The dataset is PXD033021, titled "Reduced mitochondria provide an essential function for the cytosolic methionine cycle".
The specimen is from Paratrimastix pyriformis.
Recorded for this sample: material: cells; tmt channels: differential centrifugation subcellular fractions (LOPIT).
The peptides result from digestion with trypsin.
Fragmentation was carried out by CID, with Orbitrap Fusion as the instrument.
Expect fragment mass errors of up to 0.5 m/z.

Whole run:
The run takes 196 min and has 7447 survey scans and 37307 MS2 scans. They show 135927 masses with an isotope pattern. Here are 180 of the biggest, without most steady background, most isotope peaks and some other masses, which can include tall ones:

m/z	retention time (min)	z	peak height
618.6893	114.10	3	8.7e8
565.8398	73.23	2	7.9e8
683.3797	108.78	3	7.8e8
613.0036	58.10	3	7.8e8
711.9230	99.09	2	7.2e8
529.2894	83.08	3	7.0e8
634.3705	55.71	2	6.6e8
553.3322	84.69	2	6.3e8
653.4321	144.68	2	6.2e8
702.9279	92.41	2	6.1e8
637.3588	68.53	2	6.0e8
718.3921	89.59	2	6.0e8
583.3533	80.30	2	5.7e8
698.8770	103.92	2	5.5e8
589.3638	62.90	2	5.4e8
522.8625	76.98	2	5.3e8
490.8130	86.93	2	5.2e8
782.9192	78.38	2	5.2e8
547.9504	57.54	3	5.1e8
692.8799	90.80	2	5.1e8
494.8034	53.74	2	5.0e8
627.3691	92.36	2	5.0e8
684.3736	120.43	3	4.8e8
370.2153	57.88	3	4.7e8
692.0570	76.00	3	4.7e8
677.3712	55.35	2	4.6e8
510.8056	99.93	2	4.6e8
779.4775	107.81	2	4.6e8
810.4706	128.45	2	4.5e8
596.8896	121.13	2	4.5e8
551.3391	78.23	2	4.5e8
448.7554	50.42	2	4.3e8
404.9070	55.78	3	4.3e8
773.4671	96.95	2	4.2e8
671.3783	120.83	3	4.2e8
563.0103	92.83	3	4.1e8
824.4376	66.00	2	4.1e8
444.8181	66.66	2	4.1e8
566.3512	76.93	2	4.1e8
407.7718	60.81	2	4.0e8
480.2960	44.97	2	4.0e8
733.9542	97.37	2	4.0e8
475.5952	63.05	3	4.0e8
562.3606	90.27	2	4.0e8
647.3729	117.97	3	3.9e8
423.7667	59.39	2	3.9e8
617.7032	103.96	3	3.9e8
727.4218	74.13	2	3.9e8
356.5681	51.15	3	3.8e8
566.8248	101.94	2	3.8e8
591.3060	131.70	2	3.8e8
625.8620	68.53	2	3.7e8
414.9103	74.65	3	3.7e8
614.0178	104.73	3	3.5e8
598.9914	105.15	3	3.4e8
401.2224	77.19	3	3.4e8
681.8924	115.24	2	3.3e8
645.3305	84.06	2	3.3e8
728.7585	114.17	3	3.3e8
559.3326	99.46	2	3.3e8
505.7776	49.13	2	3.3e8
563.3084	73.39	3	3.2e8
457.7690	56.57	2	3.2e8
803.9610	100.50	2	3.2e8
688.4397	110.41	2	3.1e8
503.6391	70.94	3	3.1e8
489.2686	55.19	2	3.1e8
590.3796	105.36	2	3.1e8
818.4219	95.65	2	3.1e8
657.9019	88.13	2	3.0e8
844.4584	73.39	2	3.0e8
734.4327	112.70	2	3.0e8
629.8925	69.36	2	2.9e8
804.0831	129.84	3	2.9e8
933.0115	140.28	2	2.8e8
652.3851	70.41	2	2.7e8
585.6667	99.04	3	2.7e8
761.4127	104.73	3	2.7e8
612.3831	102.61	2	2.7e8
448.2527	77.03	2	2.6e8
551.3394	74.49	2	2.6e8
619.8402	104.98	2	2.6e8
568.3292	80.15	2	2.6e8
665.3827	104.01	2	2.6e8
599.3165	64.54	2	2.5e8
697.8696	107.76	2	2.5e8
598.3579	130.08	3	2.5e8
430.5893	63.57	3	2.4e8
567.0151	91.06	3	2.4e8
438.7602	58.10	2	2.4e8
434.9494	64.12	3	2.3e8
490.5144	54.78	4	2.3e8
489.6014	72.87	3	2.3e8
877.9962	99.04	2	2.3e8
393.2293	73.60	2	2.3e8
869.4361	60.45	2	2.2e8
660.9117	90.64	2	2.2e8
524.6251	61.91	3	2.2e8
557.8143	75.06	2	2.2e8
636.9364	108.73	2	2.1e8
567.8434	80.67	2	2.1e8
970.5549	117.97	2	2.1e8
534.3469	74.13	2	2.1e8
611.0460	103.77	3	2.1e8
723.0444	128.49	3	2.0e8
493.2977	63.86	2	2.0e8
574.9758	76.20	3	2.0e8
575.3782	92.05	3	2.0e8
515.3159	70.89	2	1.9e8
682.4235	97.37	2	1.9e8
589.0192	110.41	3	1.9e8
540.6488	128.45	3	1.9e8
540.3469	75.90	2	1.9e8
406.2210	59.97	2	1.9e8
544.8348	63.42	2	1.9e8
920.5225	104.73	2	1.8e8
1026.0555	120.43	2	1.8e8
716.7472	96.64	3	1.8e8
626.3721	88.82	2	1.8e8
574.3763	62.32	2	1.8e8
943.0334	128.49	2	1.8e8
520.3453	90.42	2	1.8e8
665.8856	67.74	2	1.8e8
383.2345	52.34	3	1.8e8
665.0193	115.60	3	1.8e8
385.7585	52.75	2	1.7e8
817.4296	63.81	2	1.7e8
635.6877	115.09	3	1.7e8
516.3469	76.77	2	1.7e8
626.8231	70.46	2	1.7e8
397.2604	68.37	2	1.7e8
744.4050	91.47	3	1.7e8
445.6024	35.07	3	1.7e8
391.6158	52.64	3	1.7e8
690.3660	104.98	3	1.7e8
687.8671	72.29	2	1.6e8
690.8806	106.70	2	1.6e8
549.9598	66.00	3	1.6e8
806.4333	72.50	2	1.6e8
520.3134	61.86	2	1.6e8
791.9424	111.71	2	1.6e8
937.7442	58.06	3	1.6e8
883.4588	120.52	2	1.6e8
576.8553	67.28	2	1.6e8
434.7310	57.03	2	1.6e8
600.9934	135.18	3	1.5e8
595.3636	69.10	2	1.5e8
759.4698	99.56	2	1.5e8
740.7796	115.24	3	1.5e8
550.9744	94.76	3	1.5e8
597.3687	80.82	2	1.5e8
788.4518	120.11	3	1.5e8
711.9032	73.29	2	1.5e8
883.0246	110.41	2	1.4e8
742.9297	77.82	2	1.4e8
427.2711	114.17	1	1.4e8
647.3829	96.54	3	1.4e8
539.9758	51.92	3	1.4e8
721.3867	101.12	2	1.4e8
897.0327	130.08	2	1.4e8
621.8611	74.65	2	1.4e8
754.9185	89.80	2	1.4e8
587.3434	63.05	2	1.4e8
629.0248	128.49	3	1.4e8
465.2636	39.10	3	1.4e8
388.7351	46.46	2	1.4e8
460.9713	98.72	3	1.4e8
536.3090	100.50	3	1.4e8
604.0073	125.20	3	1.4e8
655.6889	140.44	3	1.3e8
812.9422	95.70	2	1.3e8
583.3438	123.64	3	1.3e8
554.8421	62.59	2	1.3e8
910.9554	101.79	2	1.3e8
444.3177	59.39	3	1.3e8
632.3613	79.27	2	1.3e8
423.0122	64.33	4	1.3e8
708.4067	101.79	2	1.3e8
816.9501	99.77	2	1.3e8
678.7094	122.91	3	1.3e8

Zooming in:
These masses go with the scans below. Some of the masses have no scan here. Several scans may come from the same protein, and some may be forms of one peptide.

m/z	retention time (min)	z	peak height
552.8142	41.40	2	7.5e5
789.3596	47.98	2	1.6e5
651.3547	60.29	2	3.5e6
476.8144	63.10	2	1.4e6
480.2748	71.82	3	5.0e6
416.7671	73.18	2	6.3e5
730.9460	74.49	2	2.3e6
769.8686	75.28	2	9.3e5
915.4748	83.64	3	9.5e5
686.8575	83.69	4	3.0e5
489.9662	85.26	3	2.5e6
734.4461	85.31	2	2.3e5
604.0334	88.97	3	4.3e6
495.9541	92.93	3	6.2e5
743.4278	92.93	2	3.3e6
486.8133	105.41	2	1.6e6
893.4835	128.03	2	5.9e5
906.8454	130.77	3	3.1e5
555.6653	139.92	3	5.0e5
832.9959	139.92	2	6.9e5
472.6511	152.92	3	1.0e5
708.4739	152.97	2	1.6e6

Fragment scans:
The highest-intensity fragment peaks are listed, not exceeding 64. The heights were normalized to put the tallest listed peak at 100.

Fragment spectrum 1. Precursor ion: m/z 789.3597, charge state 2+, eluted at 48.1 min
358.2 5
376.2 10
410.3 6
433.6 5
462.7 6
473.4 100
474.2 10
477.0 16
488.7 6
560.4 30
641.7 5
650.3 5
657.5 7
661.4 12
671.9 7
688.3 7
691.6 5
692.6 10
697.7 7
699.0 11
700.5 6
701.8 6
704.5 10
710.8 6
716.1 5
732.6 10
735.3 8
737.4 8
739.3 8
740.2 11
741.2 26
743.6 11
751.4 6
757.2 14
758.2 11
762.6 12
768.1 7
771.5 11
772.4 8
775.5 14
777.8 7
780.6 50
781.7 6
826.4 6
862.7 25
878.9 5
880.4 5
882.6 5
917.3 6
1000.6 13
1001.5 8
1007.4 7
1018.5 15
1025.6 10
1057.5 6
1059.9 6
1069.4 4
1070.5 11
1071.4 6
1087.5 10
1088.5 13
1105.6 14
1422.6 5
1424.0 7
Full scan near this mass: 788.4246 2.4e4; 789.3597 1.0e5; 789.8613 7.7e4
Rank 1: YDNC[+57.0215]YSNTSPK[+229.1629]
Chance of being right: 99%
Alternatives: none
Protein: Alpha-galactosidase (PAPYR_1006, A0ABQ8UV99)
Peak assignments:
358.2 5 unknown
376.2 10 y1 or b3-17
410.3 6 unknown
433.6 5 unknown
462.7 6 unknown
473.4 100 y2
474.2 10 y2+i
477.0 16 unknown
488.7 6 unknown
560.4 30 y3
641.7 5 unknown
650.3 5 y9(2+)
657.5 7 unknown
661.4 12 y4
671.9 7 unknown
688.3 7 a5
691.6 5 unknown
692.6 10 unknown
697.7 7 unknown
699.0 11 unknown
700.5 6 unknown
701.8 6 unknown
704.5 10 unknown
710.8 6 unknown
716.1 5 unknown
732.6 10 unknown
735.3 8 unknown
737.4 8 unknown
739.3 8 unknown
740.2 11 unknown
741.2 26 unknown
743.6 11 unknown
751.4 6 unknown
757.2 14 unknown
758.2 11 unknown
762.6 12 unknown
768.1 7 unknown
771.5 11 unknown
772.4 8 unknown
775.5 14 y5
777.8 7 unknown
780.6 50 parent-18(2+)
781.7 6 unknown
826.4 6 unknown
862.7 25 y6
878.9 5 unknown
880.4 5 unknown
882.6 5 unknown
917.3 6 b7
1000.6 13 unknown
1001.5 8 unknown
1007.4 7 unknown
1018.5 15 b8
1025.6 10 y7
1057.5 6 unknown
1059.9 6 unknown
1069.4 4 unknown
1070.5 11 unknown
1071.4 6 unknown
1087.5 10 b9-18
1088.5 13 b9-17
1105.6 14 b9
1422.6 5 unknown
1424.0 7 unknown

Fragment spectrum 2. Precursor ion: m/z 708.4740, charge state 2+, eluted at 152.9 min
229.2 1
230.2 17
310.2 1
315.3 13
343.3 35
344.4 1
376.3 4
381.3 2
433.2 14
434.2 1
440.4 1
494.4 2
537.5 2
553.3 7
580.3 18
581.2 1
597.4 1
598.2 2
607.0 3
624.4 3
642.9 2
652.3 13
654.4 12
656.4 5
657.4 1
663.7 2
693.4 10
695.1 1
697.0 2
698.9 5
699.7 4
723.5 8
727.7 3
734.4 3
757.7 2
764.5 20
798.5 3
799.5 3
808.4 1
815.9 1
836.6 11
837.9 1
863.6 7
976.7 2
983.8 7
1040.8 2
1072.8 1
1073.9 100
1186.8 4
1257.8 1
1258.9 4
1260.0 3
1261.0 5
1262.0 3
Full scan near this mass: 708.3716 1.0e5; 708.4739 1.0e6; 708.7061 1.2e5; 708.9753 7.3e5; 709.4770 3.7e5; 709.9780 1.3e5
Rank 1: [+229.1629]-LPLVALFGK[+229.1629]
Chance of being right: 99%
Alternatives: none
Protein: Brefeldin A-inhibited guanine nucleotide-exchange protein 2 (PAPYR_459, A0ABQ8UZJ6)
Peak assignments:
229.2 1 unknown
230.2 17 unknown
310.2 1 unknown
315.3 13 a1
343.3 35 b1
344.4 1 unknown
376.3 4 y1
381.3 2 unknown
433.2 14 y2
434.2 1 y2+i
440.4 1 unknown
494.4 2 unknown
537.5 2 y8(2+)
553.3 7 b3
580.3 18 y3
581.2 1 y3+i
597.4 1 unknown
598.2 2 unknown
607.0 3 unknown
624.4 3 a4
642.9 2 unknown
652.3 13 b4
654.4 12 unknown
656.4 5 unknown
657.4 1 unknown
663.7 2 unknown
693.4 10 y4
695.1 1 unknown
697.0 2 unknown
698.9 5 unknown
699.7 4 unknown
723.5 8 b5
727.7 3 unknown
734.4 3 unknown
757.7 2 unknown
764.5 20 y5
798.5 3 unknown
799.5 3 unknown
808.4 1 unknown
815.9 1 unknown
836.6 11 b6
837.9 1 unknown
863.6 7 y6
976.7 2 unknown
983.8 7 b7
1040.8 2 b8
1072.8 1 unknown
1073.9 100 y8
1186.8 4 unknown
1257.8 1 unknown
1258.9 4 unknown
1260.0 3 unknown
1261.0 5 unknown
1262.0 3 unknown

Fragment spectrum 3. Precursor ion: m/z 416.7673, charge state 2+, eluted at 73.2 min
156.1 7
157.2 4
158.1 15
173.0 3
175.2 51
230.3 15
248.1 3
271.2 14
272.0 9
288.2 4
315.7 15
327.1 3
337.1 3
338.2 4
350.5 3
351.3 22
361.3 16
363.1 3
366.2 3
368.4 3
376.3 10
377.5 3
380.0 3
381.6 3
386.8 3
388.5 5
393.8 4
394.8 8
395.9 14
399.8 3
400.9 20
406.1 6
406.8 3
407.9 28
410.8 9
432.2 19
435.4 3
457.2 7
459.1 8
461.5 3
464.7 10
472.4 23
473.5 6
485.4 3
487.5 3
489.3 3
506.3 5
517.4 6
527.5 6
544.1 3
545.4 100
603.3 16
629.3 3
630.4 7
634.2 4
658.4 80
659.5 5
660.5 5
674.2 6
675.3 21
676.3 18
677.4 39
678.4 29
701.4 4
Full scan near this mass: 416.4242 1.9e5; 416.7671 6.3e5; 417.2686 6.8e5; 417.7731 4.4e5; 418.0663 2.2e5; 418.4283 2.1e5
Rank 1: unassigned

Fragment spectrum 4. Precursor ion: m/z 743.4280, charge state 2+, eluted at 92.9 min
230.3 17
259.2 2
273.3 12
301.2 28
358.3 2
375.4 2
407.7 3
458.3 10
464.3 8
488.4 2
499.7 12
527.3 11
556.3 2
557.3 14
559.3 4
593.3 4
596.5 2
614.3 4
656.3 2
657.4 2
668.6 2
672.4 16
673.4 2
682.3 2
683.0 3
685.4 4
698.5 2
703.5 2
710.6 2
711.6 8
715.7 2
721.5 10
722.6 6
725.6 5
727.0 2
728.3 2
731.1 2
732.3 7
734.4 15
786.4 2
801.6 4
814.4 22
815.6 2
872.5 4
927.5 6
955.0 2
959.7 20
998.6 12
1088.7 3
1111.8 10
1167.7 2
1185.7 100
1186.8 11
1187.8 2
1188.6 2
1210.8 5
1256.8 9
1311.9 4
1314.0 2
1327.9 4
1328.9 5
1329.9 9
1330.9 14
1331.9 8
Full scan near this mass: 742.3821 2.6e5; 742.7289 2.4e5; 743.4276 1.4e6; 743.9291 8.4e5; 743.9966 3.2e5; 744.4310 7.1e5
Rank 1: [+229.1629]-APESAEIALVTR
Chance of being right: 99%
Alternatives: none
Protein: Viral life cyclerelated protein (PAPYR_4930, A0ABQ8UIS8)
Peak assignments:
230.3 17 unknown
259.2 2 unknown
273.3 12 a1
301.2 28 b1
358.3 2 unknown
375.4 2 unknown
407.7 3 unknown
458.3 10 unknown
464.3 8 unknown
488.4 2 y4
499.7 12 unknown
527.3 11 b3
556.3 2 unknown
557.3 14 unknown
559.3 4 y5
593.3 4 y11(2+)
596.5 2 unknown
614.3 4 b4
656.3 2 unknown
657.4 2 unknown
668.6 2 unknown
672.4 16 y6
673.4 2 y6+i
682.3 2 unknown
683.0 3 unknown
685.4 4 b5
698.5 2 unknown
703.5 2 unknown
710.6 2 unknown
711.6 8 unknown
715.7 2 unknown
721.5 10 unknown
722.6 6 unknown
725.6 5 unknown
727.0 2 unknown
728.3 2 unknown
731.1 2 unknown
732.3 7 unknown
734.4 15 parent-18(2+)
786.4 2 a6
801.6 4 y7
814.4 22 b6
815.6 2 unknown
872.5 4 y8
927.5 6 b7
955.0 2 unknown
959.7 20 y9
998.6 12 b8
1088.7 3 y10
1111.8 10 b9
1167.7 2 unknown
1185.7 100 y11
1186.8 11 y11+i
1187.8 2 unknown
1188.6 2 unknown
1210.8 5 b10
1256.8 9 unknown
1311.9 4 b11
1314.0 2 unknown
1327.9 4 unknown
1328.9 5 unknown
1329.9 9 unknown
1330.9 14 unknown
1331.9 8 unknown

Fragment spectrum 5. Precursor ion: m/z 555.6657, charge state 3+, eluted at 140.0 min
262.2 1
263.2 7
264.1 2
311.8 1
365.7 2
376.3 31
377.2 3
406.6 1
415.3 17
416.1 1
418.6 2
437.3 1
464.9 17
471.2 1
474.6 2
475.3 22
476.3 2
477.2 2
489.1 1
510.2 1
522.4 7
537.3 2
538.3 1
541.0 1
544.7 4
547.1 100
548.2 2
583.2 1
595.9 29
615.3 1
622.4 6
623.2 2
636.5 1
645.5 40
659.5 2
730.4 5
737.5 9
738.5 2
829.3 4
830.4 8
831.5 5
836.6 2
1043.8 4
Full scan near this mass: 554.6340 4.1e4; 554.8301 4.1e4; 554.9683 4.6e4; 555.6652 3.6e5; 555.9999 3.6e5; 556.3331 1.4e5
Rank 1: [+229.1629]-LNAMAVVDFVK[+229.1629]
Chance of being right: 99%
Alternatives: none
Protein: Brefeldin A-inhibited guanine nucleotide-exchange protein 2 (PAPYR_459, A0ABQ8UZJ6)
Peak assignments:
262.2 1 unknown
263.2 7 unknown
264.1 2 unknown
311.8 1 unknown
365.7 2 unknown
376.3 31 y1
377.2 3 y1+i
406.6 1 unknown
415.3 17 b6(2+)
416.1 1 unknown
418.6 2 y5(2+)
437.3 1 unknown
464.9 17 b7(2+)
471.2 1 unknown
474.6 2 unknown
475.3 22 y2
476.3 2 y2+i
477.2 2 unknown
489.1 1 unknown
510.2 1 unknown
522.4 7 b8(2+)
537.3 2 unknown
538.3 1 unknown
541.0 1 unknown
544.7 4 unknown
547.1 100 unknown
548.2 2 unknown
583.2 1 unknown
595.9 29 b9(2+) or y9-18(2+)
615.3 1 unknown
622.4 6 y3
623.2 2 y3+i
636.5 1 unknown
645.5 40 b10(2+)
659.5 2 unknown
730.4 5 b5
737.5 9 y4
738.5 2 y4+i
829.3 4 unknown
830.4 8 unknown
831.5 5 unknown
836.6 2 unknown
1043.8 4 b8

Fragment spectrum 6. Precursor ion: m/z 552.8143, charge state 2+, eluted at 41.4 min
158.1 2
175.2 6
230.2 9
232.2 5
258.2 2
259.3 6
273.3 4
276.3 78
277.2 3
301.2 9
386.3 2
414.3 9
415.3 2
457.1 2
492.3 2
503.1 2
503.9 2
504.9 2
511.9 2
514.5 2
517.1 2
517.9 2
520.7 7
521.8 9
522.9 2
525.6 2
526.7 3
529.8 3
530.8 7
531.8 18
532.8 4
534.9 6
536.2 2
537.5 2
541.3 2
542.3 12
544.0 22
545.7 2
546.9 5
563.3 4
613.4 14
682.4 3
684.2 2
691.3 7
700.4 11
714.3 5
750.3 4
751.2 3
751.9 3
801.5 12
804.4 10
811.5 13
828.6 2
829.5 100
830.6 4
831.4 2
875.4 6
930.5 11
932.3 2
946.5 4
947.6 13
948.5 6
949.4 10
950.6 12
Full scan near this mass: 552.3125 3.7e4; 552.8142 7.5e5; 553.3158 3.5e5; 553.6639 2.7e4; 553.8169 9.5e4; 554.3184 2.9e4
Rank 1: [+229.1629]-ALQASETR
Chance of being right: 99%
Alternatives: none
Protein: Viral life cyclerelated protein (PAPYR_4930, A0ABQ8UIS8)
Peak assignments:
158.1 2 unknown
175.2 6 y1
230.2 9 unknown
232.2 5 unknown
258.2 2 y2-18
259.3 6 unknown
273.3 4 unknown
276.3 78 y2
277.2 3 unknown
301.2 9 b1
386.3 2 a2
414.3 9 b2
415.3 2 b2+i
457.1 2 unknown
492.3 2 y4
503.1 2 unknown
503.9 2 unknown
504.9 2 unknown
511.9 2 unknown
514.5 2 unknown
517.1 2 unknown
517.9 2 unknown
520.7 7 unknown
521.8 9 unknown
522.9 2 unknown
525.6 2 unknown
526.7 3 unknown
529.8 3 unknown
530.8 7 unknown
531.8 18 unknown
532.8 4 unknown
534.9 6 unknown
536.2 2 unknown
537.5 2 unknown
541.3 2 unknown
542.3 12 b3
544.0 22 parent-18(2+)
545.7 2 unknown
546.9 5 unknown
563.3 4 y5
613.4 14 b4
682.4 3 b5-18
684.2 2 unknown
691.3 7 y6
700.4 11 b5
714.3 5 unknown
750.3 4 unknown
751.2 3 unknown
751.9 3 unknown
801.5 12 a6
804.4 10 y7
811.5 13 b6-18
828.6 2 unknown
829.5 100 b6
830.6 4 b6+i
831.4 2 unknown
875.4 6 unknown
930.5 11 b7
932.3 2 unknown
946.5 4 unknown
947.6 13 unknown
948.5 6 unknown
949.4 10 unknown
950.6 12 unknown

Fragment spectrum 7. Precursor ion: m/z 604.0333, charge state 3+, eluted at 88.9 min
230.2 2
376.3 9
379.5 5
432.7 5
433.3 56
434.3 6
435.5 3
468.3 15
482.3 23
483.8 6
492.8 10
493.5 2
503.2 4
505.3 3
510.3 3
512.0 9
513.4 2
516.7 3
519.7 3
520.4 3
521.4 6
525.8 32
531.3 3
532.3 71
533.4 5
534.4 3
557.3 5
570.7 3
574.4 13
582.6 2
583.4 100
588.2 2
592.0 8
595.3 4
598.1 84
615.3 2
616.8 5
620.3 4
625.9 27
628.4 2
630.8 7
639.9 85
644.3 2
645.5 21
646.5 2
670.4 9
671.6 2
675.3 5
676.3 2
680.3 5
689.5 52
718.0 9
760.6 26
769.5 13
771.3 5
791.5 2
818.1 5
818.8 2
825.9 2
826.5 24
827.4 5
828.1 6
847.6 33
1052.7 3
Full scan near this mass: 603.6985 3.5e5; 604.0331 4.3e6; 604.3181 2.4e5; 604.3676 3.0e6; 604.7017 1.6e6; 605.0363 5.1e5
Rank 1: [+229.1629]-EVVIVGHSDIVGK[+229.1629]
Chance of being right: 99%
Alternatives: none
Protein: Bifunctional protein FolD (PAPYR_2026, A0ABQ8UQM9)
Peak assignments:
230.2 2 unknown
376.3 9 y1
379.5 5 unknown
432.7 5 unknown
433.3 56 y2
434.3 6 y2+i
435.5 3 unknown
468.3 15 unknown
482.3 23 b7(2+)
483.8 6 unknown
492.8 10 y7(2+)
493.5 2 unknown
503.2 4 unknown
505.3 3 unknown
510.3 3 unknown
512.0 9 unknown
513.4 2 unknown
516.7 3 unknown
519.7 3 unknown
520.4 3 unknown
521.4 6 y8(2+)
525.8 32 b8(2+)
531.3 3 unknown
532.3 71 y3
533.4 5 y3+i
534.4 3 unknown
557.3 5 b3
570.7 3 unknown
574.4 13 b9-18(2+)
582.6 2 unknown
583.4 100 b9(2+)
588.2 2 unknown
592.0 8 unknown
595.3 4 unknown
598.1 84 parent-18(3+)
615.3 2 unknown
616.8 5 unknown
620.3 4 unknown
625.9 27 unknown
628.4 2 unknown
630.8 7 unknown
639.9 85 b10(2+)
644.3 2 unknown
645.5 21 y4
646.5 2 y4+i
670.4 9 b4
671.6 2 b4+i
675.3 5 unknown
676.3 2 unknown
680.3 5 unknown
689.5 52 b11(2+)
718.0 9 unknown
760.6 26 y5
769.5 13 b5
771.3 5 unknown
791.5 2 unknown
818.1 5 unknown
818.8 2 unknown
825.9 2 unknown
826.5 24 b6
827.4 5 b6+i
828.1 6 unknown
847.6 33 y6
1052.7 3 unknown

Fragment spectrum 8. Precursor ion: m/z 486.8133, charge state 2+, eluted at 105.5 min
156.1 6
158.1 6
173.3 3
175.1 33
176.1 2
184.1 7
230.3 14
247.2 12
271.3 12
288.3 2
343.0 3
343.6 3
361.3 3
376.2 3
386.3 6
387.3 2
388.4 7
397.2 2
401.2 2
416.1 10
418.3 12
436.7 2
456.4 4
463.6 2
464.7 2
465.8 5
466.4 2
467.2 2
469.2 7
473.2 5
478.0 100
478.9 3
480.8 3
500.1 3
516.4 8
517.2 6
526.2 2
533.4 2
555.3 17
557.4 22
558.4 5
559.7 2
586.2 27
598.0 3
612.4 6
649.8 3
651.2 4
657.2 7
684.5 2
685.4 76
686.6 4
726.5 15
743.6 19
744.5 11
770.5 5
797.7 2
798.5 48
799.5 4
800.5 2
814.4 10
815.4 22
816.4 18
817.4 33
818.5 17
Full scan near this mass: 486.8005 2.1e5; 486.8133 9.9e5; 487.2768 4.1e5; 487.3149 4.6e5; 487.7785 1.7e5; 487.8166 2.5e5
Rank 1: unidentified

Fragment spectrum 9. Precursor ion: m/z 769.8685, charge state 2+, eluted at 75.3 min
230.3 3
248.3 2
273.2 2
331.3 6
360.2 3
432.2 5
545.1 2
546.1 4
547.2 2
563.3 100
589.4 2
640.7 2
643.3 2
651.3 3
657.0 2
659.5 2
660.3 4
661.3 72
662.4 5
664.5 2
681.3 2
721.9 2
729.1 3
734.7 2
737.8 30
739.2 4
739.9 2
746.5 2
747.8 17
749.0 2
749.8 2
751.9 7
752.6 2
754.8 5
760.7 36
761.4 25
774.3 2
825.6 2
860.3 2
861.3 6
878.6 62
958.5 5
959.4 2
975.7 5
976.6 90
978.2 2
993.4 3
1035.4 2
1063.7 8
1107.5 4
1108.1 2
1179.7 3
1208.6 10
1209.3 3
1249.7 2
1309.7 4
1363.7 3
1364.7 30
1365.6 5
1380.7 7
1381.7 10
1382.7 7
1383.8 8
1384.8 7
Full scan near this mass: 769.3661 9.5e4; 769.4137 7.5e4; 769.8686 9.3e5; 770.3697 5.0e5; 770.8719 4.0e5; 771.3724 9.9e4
Rank 1: [+229.1629]-TTNDISDSWDR
Chance of being right: 99%
Alternatives: none
Protein: Alpha-galactosidase (PAPYR_2335, A0ABQ8UT85)
Peak assignments:
230.3 3 unknown
248.3 2 unknown
273.2 2 unknown
331.3 6 b1
360.2 3 unknown
432.2 5 b2
545.1 2 unknown
546.1 4 unknown
547.2 2 unknown
563.3 100 y4
589.4 2 unknown
640.7 2 unknown
643.3 2 unknown
651.3 3 unknown
657.0 2 unknown
659.5 2 unknown
660.3 4 y5-18
661.3 72 b4
662.4 5 b4+i
664.5 2 unknown
681.3 2 unknown
721.9 2 unknown
729.1 3 unknown
734.7 2 unknown
737.8 30 unknown
739.2 4 unknown
739.9 2 unknown
746.5 2 unknown
747.8 17 unknown
749.0 2 unknown
749.8 2 unknown
751.9 7 unknown
752.6 2 unknown
754.8 5 unknown
760.7 36 parent-18(2+)
761.4 25 unknown
774.3 2 unknown
825.6 2 unknown
860.3 2 unknown
861.3 6 unknown
878.6 62 y7
958.5 5 b7-18
959.4 2 unknown
975.7 5 unknown
976.6 90 b7
978.2 2 unknown
993.4 3 y8
1035.4 2 unknown
1063.7 8 b8
1107.5 4 y9
1108.1 2 unknown
1179.7 3 unknown
1208.6 10 y10
1209.3 3 unknown
1249.7 2 b9
1309.7 4 unknown
1363.7 3 unknown
1364.7 30 b10
1365.6 5 b10+i
1380.7 7 unknown
1381.7 10 unknown
1382.7 7 unknown
1383.8 8 unknown
1384.8 7 unknown

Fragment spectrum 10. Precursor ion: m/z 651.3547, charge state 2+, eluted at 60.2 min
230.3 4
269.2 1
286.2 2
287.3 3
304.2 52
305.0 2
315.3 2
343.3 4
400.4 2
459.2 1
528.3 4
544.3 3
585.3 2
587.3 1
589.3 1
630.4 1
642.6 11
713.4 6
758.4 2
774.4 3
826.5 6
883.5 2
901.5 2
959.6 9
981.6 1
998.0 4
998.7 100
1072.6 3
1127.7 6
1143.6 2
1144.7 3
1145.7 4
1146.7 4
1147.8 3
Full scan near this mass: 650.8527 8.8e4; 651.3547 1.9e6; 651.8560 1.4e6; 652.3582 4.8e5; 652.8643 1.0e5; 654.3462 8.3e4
Rank 1: [+229.1629]-LGQGQLGDER
Chance of being right: 99%
Alternatives: none
Protein: Brefeldin A-inhibited guanine nucleotide-exchange protein 2 (PAPYR_459, A0ABQ8UZJ6)
Peak assignments:
230.3 4 unknown
269.2 1 unknown
286.2 2 unknown
287.3 3 unknown
304.2 52 y2
305.0 2 unknown
315.3 2 a1
343.3 4 b1
400.4 2 b2
459.2 1 y4-17
528.3 4 b3
544.3 3 unknown
585.3 2 b4
587.3 1 unknown
589.3 1 y5
630.4 1 unknown
642.6 11 parent-18(2+)
713.4 6 b5
758.4 2 unknown
774.4 3 y7
826.5 6 b6
883.5 2 b7
901.5 2 unknown
959.6 9 y9
981.6 1 b8-17
998.0 4 unknown
998.7 100 b8
1072.6 3 unknown
1127.7 6 b9
1143.6 2 unknown
1144.7 3 unknown
1145.7 4 unknown
1146.7 4 unknown
1147.8 3 unknown

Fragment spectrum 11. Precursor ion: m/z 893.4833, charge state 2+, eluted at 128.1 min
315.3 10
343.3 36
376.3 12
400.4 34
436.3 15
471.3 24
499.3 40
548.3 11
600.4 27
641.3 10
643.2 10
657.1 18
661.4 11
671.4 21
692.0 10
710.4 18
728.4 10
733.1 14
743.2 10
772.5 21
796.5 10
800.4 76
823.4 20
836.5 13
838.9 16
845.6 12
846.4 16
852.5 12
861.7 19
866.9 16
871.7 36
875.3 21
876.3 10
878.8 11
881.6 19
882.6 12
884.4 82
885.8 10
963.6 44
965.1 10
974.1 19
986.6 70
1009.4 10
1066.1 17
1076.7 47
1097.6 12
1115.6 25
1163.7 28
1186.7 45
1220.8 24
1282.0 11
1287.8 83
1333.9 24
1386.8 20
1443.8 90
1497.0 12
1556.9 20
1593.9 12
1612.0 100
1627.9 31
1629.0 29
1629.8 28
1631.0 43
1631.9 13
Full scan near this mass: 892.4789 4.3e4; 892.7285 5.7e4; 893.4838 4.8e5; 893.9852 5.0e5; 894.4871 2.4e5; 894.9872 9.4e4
Rank 1: [+229.1629]-LGVTAEYLSGIYDR
Chance of being right: 99%
Alternatives: none
Protein: Brefeldin A-inhibited guanine nucleotide-exchange protein 2 (PAPYR_459, A0ABQ8UZJ6)
Peak assignments:
315.3 10 a1
343.3 36 b1
376.3 12 unknown
400.4 34 b2
436.3 15 y3-17
471.3 24 a3
499.3 40 b3
548.3 11 y4-18
600.4 27 b4
641.3 10 unknown
643.2 10 unknown
657.1 18 unknown
661.4 11 unknown
671.4 21 b5
692.0 10 unknown
710.4 18 y6
728.4 10 unknown
733.1 14 unknown
743.2 10 unknown
772.5 21 a6
796.5 10 unknown
800.4 76 b6
823.4 20 y7
836.5 13 unknown
838.9 16 unknown
845.6 12 unknown
846.4 16 unknown
852.5 12 unknown
861.7 19 unknown
866.9 16 unknown
871.7 36 unknown
875.3 21 unknown
876.3 10 unknown
878.8 11 unknown
881.6 19 unknown
882.6 12 unknown
884.4 82 parent-18(2+)
885.8 10 unknown
963.6 44 b7
965.1 10 unknown
974.1 19 unknown
986.6 70 y8
1009.4 10 unknown
1066.1 17 unknown
1076.7 47 b8
1097.6 12 y9-18
1115.6 25 y9
1163.7 28 b9
1186.7 45 y10
1220.8 24 b10
1282.0 11 unknown
1287.8 83 y11
1333.9 24 b11
1386.8 20 y12
1443.8 90 y13
1497.0 12 b12
1556.9 20 unknown
1593.9 12 b13-18
1612.0 100 b13
1627.9 31 unknown
1629.0 29 unknown
1629.8 28 unknown
1631.0 43 unknown
1631.9 13 unknown

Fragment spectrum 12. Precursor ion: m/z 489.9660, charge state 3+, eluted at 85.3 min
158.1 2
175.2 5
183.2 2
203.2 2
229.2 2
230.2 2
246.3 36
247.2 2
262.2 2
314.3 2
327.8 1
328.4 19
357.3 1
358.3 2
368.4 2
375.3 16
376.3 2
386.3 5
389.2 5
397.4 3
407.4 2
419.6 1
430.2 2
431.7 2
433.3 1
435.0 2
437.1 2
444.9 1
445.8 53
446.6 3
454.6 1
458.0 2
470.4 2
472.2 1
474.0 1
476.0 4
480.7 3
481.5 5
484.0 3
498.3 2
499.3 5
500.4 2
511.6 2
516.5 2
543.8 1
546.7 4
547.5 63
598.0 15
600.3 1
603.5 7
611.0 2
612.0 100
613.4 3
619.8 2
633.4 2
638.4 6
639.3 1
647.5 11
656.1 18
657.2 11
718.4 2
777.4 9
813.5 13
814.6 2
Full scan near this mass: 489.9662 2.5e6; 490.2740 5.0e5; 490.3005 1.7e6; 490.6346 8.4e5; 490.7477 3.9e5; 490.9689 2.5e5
Rank 1: [+229.1629]-GVLRPILDEAR
Chance of being right: 95%
Alternatives: none
Protein: Brefeldin A-inhibited guanine nucleotide-exchange protein 2 (PAPYR_459, A0ABQ8UZJ6)
Peak assignments:
158.1 2 unknown
175.2 5 y1
183.2 2 unknown
203.2 2 unknown
229.2 2 y2-17
230.2 2 unknown
246.3 36 y2
247.2 2 unknown
262.2 2 unknown
314.3 2 unknown
327.8 1 unknown
328.4 19 b4(2+)
357.3 1 unknown
358.3 2 unknown
368.4 2 unknown
375.3 16 y3
376.3 2 y3+i
386.3 5 b2
389.2 5 unknown
397.4 3 unknown
407.4 2 y7(2+)
419.6 1 unknown
430.2 2 unknown
431.7 2 unknown
433.3 1 unknown
435.0 2 unknown
437.1 2 unknown
444.9 1 unknown
445.8 53 unknown
446.6 3 unknown
454.6 1 unknown
458.0 2 unknown
470.4 2 unknown
472.2 1 unknown
474.0 1 unknown
476.0 4 unknown
480.7 3 unknown
481.5 5 unknown
484.0 3 unknown
498.3 2 unknown
499.3 5 b3
500.4 2 b3+i
511.6 2 unknown
516.5 2 unknown
543.8 1 unknown
546.7 4 unknown
547.5 63 b8(2+)
598.0 15 unknown
600.3 1 unknown
603.5 7 unknown
611.0 2 unknown
612.0 100 b9(2+)
613.4 3 unknown
619.8 2 unknown
633.4 2 unknown
638.4 6 unknown
639.3 1 unknown
647.5 11 b10(2+)
656.1 18 unknown
657.2 11 unknown
718.4 2 unknown
777.4 9 unknown
813.5 13 y7
814.6 2 y7+i

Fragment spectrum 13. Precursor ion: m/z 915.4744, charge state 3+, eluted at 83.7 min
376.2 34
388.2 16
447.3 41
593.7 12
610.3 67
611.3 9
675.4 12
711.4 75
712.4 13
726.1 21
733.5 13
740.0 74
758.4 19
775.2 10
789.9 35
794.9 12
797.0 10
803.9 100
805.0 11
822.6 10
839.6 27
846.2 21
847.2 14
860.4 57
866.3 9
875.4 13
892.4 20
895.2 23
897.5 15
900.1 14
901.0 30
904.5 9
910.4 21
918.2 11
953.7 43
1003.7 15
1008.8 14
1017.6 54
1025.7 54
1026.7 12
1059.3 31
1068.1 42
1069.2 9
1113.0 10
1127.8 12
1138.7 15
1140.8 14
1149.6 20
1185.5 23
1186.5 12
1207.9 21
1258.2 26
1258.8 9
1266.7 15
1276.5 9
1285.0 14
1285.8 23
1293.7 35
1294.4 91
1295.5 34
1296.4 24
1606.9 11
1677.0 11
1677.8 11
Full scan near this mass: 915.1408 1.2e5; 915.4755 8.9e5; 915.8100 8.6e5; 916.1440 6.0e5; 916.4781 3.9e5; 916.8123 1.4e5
Rank 1: [+229.1629]-TC[+57.0215]AGRPGSLGYEQIDAQTYAK[+229.1629]
Chance of being right: 99%
Alternatives: none
Protein: Alpha-galactosidase (PAPYR_1006, A0ABQ8UV99)
Peak assignments:
376.2 34 y1
388.2 16 b5(2+)
447.3 41 y2
593.7 12 b10(2+)
610.3 67 y3
611.3 9 y3+i
675.4 12 b11(2+)
711.4 75 y4
712.4 13 y4+i
726.1 21 unknown
733.5 13 unknown
740.0 74 b12(2+)
758.4 19 b5-17
775.2 10 unknown
789.9 35 unknown
794.9 12 b13-18(2+)
797.0 10 unknown
803.9 100 b13(2+)
805.0 11 unknown
822.6 10 unknown
839.6 27 y5
846.2 21 unknown
847.2 14 unknown
860.4 57 b14(2+)
866.3 9 unknown
875.4 13 unknown
892.4 20 y6-18
895.2 23 unknown
897.5 15 unknown
900.1 14 unknown
901.0 30 unknown
904.5 9 unknown
910.4 21 y6
918.2 11 b15(2+)
953.7 43 b16(2+)
1003.7 15 unknown
1008.8 14 unknown
1017.6 54 b17(2+)
1025.7 54 y7
1026.7 12 y7+i
1059.3 31 unknown
1068.1 42 b18(2+)
1069.2 9 unknown
1113.0 10 unknown
1127.8 12 y19(2+)
1138.7 15 y8
1140.8 14 b19-18(2+)
1149.6 20 b19(2+)
1185.5 23 b20(2+)
1186.5 12 unknown
1207.9 21 y20(2+)
1258.2 26 unknown
1258.8 9 unknown
1266.7 15 y9
1276.5 9 unknown
1285.0 14 unknown
1285.8 23 unknown
1293.7 35 unknown
1294.4 91 unknown
1295.5 34 unknown
1296.4 24 unknown
1606.9 11 b13
1677.0 11 unknown
1677.8 11 unknown

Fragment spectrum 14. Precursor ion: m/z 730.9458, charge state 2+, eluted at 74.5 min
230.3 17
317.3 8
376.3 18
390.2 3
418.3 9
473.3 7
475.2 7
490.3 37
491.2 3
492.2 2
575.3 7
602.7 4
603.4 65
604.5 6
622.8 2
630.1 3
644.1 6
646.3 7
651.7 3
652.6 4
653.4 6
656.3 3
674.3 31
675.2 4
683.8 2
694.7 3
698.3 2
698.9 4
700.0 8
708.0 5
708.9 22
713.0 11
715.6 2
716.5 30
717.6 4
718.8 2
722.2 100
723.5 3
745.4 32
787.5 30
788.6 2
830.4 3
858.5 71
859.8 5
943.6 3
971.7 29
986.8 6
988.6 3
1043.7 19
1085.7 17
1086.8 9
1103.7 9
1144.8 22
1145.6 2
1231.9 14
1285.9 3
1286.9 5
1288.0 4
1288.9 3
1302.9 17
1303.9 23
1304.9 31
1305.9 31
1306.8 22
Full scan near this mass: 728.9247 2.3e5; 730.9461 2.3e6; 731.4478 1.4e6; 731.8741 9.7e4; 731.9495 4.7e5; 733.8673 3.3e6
Rank 1: [+229.1629]-STGQAALLNK[+229.1629]
Chance of being right: 99%
Alternatives: none
Protein: Brefeldin A-inhibited guanine nucleotide-exchange protein 2 (PAPYR_459, A0ABQ8UZJ6)
Peak assignments:
230.3 17 unknown
317.3 8 b1
376.3 18 y1
390.2 3 a2
418.3 9 b2
473.3 7 y2-17
475.2 7 b3
490.3 37 y2
491.2 3 y2+i
492.2 2 unknown
575.3 7 a4
602.7 4 unknown
603.4 65 y3
604.5 6 y3+i
622.8 2 unknown
630.1 3 unknown
644.1 6 unknown
646.3 7 a5
651.7 3 unknown
652.6 4 unknown
653.4 6 unknown
656.3 3 b5-18
674.3 31 b5
675.2 4 b5+i
683.8 2 unknown
694.7 3 unknown
698.3 2 unknown
698.9 4 unknown
700.0 8 unknown
708.0 5 unknown
708.9 22 unknown
713.0 11 unknown
715.6 2 unknown
716.5 30 y4
717.6 4 y4+i
718.8 2 unknown
722.2 100 parent-18(2+)
723.5 3 unknown
745.4 32 b6
787.5 30 y5
788.6 2 y5+i
830.4 3 unknown
858.5 71 y6
859.8 5 unknown
943.6 3 a8
971.7 29 b8
986.8 6 unknown
988.6 3 unknown
1043.7 19 y8
1085.7 17 b9
1086.8 9 b9+i
1103.7 9 unknown
1144.8 22 y9
1145.6 2 unknown
1231.9 14 unknown
1285.9 3 unknown
1286.9 5 unknown
1288.0 4 unknown
1288.9 3 unknown
1302.9 17 unknown
1303.9 23 unknown
1304.9 31 unknown
1305.9 31 unknown
1306.8 22 unknown

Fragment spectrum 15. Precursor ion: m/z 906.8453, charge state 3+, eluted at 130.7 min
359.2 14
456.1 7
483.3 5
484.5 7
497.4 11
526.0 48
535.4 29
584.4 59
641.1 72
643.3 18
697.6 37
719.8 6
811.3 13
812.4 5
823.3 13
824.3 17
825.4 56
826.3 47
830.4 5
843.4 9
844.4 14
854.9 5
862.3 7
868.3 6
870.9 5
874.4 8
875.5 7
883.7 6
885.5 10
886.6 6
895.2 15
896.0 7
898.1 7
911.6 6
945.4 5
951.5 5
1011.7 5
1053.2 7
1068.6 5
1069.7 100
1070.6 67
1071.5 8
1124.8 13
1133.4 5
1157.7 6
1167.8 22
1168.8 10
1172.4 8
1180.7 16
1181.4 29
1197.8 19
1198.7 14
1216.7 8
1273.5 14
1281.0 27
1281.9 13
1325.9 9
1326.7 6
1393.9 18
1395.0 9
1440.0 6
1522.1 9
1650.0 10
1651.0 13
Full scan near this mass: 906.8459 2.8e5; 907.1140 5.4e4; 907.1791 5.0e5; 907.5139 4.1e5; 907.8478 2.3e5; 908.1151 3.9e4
Rank 1: [+229.1629]-LNADPAVTGVILQQPM[+15.9949]PQQIAIR
Chance of being right: 99%
Alternatives: none
Protein: Bifunctional protein FolD (PAPYR_2026, A0ABQ8UQM9)
Peak assignments:
359.2 14 y3
456.1 7 unknown
483.3 5 unknown
484.5 7 unknown
497.4 11 unknown
526.0 48 unknown
535.4 29 unknown
584.4 59 b10(2+)
641.1 72 b11(2+)
643.3 18 b4
697.6 37 b12(2+)
719.8 6 unknown
811.3 13 unknown
812.4 5 unknown
823.3 13 unknown
824.3 17 unknown
825.4 56 y7
826.3 47 unknown
830.4 5 unknown
843.4 9 unknown
844.4 14 unknown
854.9 5 y15(2+)
862.3 7 unknown
868.3 6 unknown
870.9 5 unknown
874.4 8 b15(2+)
875.5 7 unknown
883.7 6 unknown
885.5 10 unknown
886.6 6 unknown
895.2 15 unknown
896.0 7 unknown
898.1 7 unknown
911.6 6 unknown
945.4 5 unknown
951.5 5 unknown
1011.7 5 b8
1053.2 7 unknown
1068.6 5 b9
1069.7 100 y9
1070.6 67 y9+i
1071.5 8 unknown
1124.8 13 unknown
1133.4 5 unknown
1157.7 6 unknown
1167.8 22 b10
1168.8 10 b10+i
1172.4 8 unknown
1180.7 16 b20(2+) or y10-17
1181.4 29 unknown
1197.8 19 y10
1198.7 14 y10+i
1216.7 8 unknown
1273.5 14 unknown
1281.0 27 b11
1281.9 13 b11+i
1325.9 9 y11
1326.7 6 y11+i
1393.9 18 b12
1395.0 9 b12+i
1440.0 6 unknown
1522.1 9 b13
1650.0 10 b14
1651.0 13 y14

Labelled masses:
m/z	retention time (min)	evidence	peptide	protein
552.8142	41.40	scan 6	[+229.1629]-ALQASETR	Viral life cyclerelated protein (A0ABQ8UIS8)
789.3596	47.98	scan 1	YDNC[+57.0215]YSNTSPK[+229.1629]	Alpha-galactosidase (A0ABQ8UV99)
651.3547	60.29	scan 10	[+229.1629]-LGQGQLGDER	Brefeldin A-inhibited guanine nucleotide-exchange protein 2 (A0ABQ8UZJ6)
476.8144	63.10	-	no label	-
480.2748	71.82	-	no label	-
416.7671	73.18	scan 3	no label	-
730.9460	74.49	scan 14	[+229.1629]-STGQAALLNK[+229.1629]	Brefeldin A-inhibited guanine nucleotide-exchange protein 2 (A0ABQ8UZJ6)
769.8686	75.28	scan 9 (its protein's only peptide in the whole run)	[+229.1629]-TTNDISDSWDR	Alpha-galactosidase (A0ABQ8UT85) (rests on one peptide)
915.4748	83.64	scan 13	[+229.1629]-TC[+57.0215]AGRPGSLGYEQIDAQTYAK[+229.1629]	Alpha-galactosidase (A0ABQ8UV99)
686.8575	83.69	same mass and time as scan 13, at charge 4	[+229.1629]-TC[+57.0215]AGRPGSLGYEQIDAQTYAK[+229.1629]	Alpha-galactosidase (A0ABQ8UV99)
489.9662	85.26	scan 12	[+229.1629]-GVLRPILDEAR	Brefeldin A-inhibited guanine nucleotide-exchange protein 2 (A0ABQ8UZJ6)
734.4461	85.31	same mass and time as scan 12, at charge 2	[+229.1629]-GVLRPILDEAR	Brefeldin A-inhibited guanine nucleotide-exchange protein 2 (A0ABQ8UZJ6)
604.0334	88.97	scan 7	[+229.1629]-EVVIVGHSDIVGK[+229.1629]	Bifunctional protein FolD (A0ABQ8UQM9)
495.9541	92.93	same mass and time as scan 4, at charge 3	[+229.1629]-APESAEIALVTR	Viral life cyclerelated protein (A0ABQ8UIS8)
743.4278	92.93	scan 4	[+229.1629]-APESAEIALVTR	Viral life cyclerelated protein (A0ABQ8UIS8)
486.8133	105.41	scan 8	no label	-
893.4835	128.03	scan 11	[+229.1629]-LGVTAEYLSGIYDR	Brefeldin A-inhibited guanine nucleotide-exchange protein 2 (A0ABQ8UZJ6)
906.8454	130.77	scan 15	[+229.1629]-LNADPAVTGVILQQPM[+15.9949]PQQIAIR	Bifunctional protein FolD (A0ABQ8UQM9)
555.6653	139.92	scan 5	[+229.1629]-LNAMAVVDFVK[+229.1629]	Brefeldin A-inhibited guanine nucleotide-exchange protein 2 (A0ABQ8UZJ6)
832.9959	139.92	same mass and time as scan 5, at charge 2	[+229.1629]-LNAMAVVDFVK[+229.1629]	Brefeldin A-inhibited guanine nucleotide-exchange protein 2 (A0ABQ8UZJ6)
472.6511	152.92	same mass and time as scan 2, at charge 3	[+229.1629]-LPLVALFGK[+229.1629]	Brefeldin A-inhibited guanine nucleotide-exchange protein 2 (A0ABQ8UZJ6)
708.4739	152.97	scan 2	[+229.1629]-LPLVALFGK[+229.1629]	Brefeldin A-inhibited guanine nucleotide-exchange protein 2 (A0ABQ8UZJ6)

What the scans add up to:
- Scans 1 and 13: 2 peptides of Alpha-galactosidase (PAPYR_1006, A0ABQ8UV99). These scans cover residues 114-134 and 142-152 of its 495 residues.
- Scans 2, 5, 10, 11, 12 and 14: 6 peptides of Brefeldin A-inhibited guanine nucleotide-exchange protein 2 (PAPYR_459, A0ABQ8UZJ6). These scans cover residues 602-611, 881-894, 1040-1049, 1181-1191, 1594-1604 and 2208-2216 of its 3062 residues.
- Scans 4 and 6: 2 peptides of Viral life cyclerelated protein (PAPYR_4930, A0ABQ8UIS8). These scans cover residues 290-301 and 905-912 of its 1254 residues.
- Scans 7 and 15: 2 peptides of Bifunctional protein FolD (PAPYR_2026, A0ABQ8UQM9). These scans cover residues 100-122 and 175-187 of its 300 residues.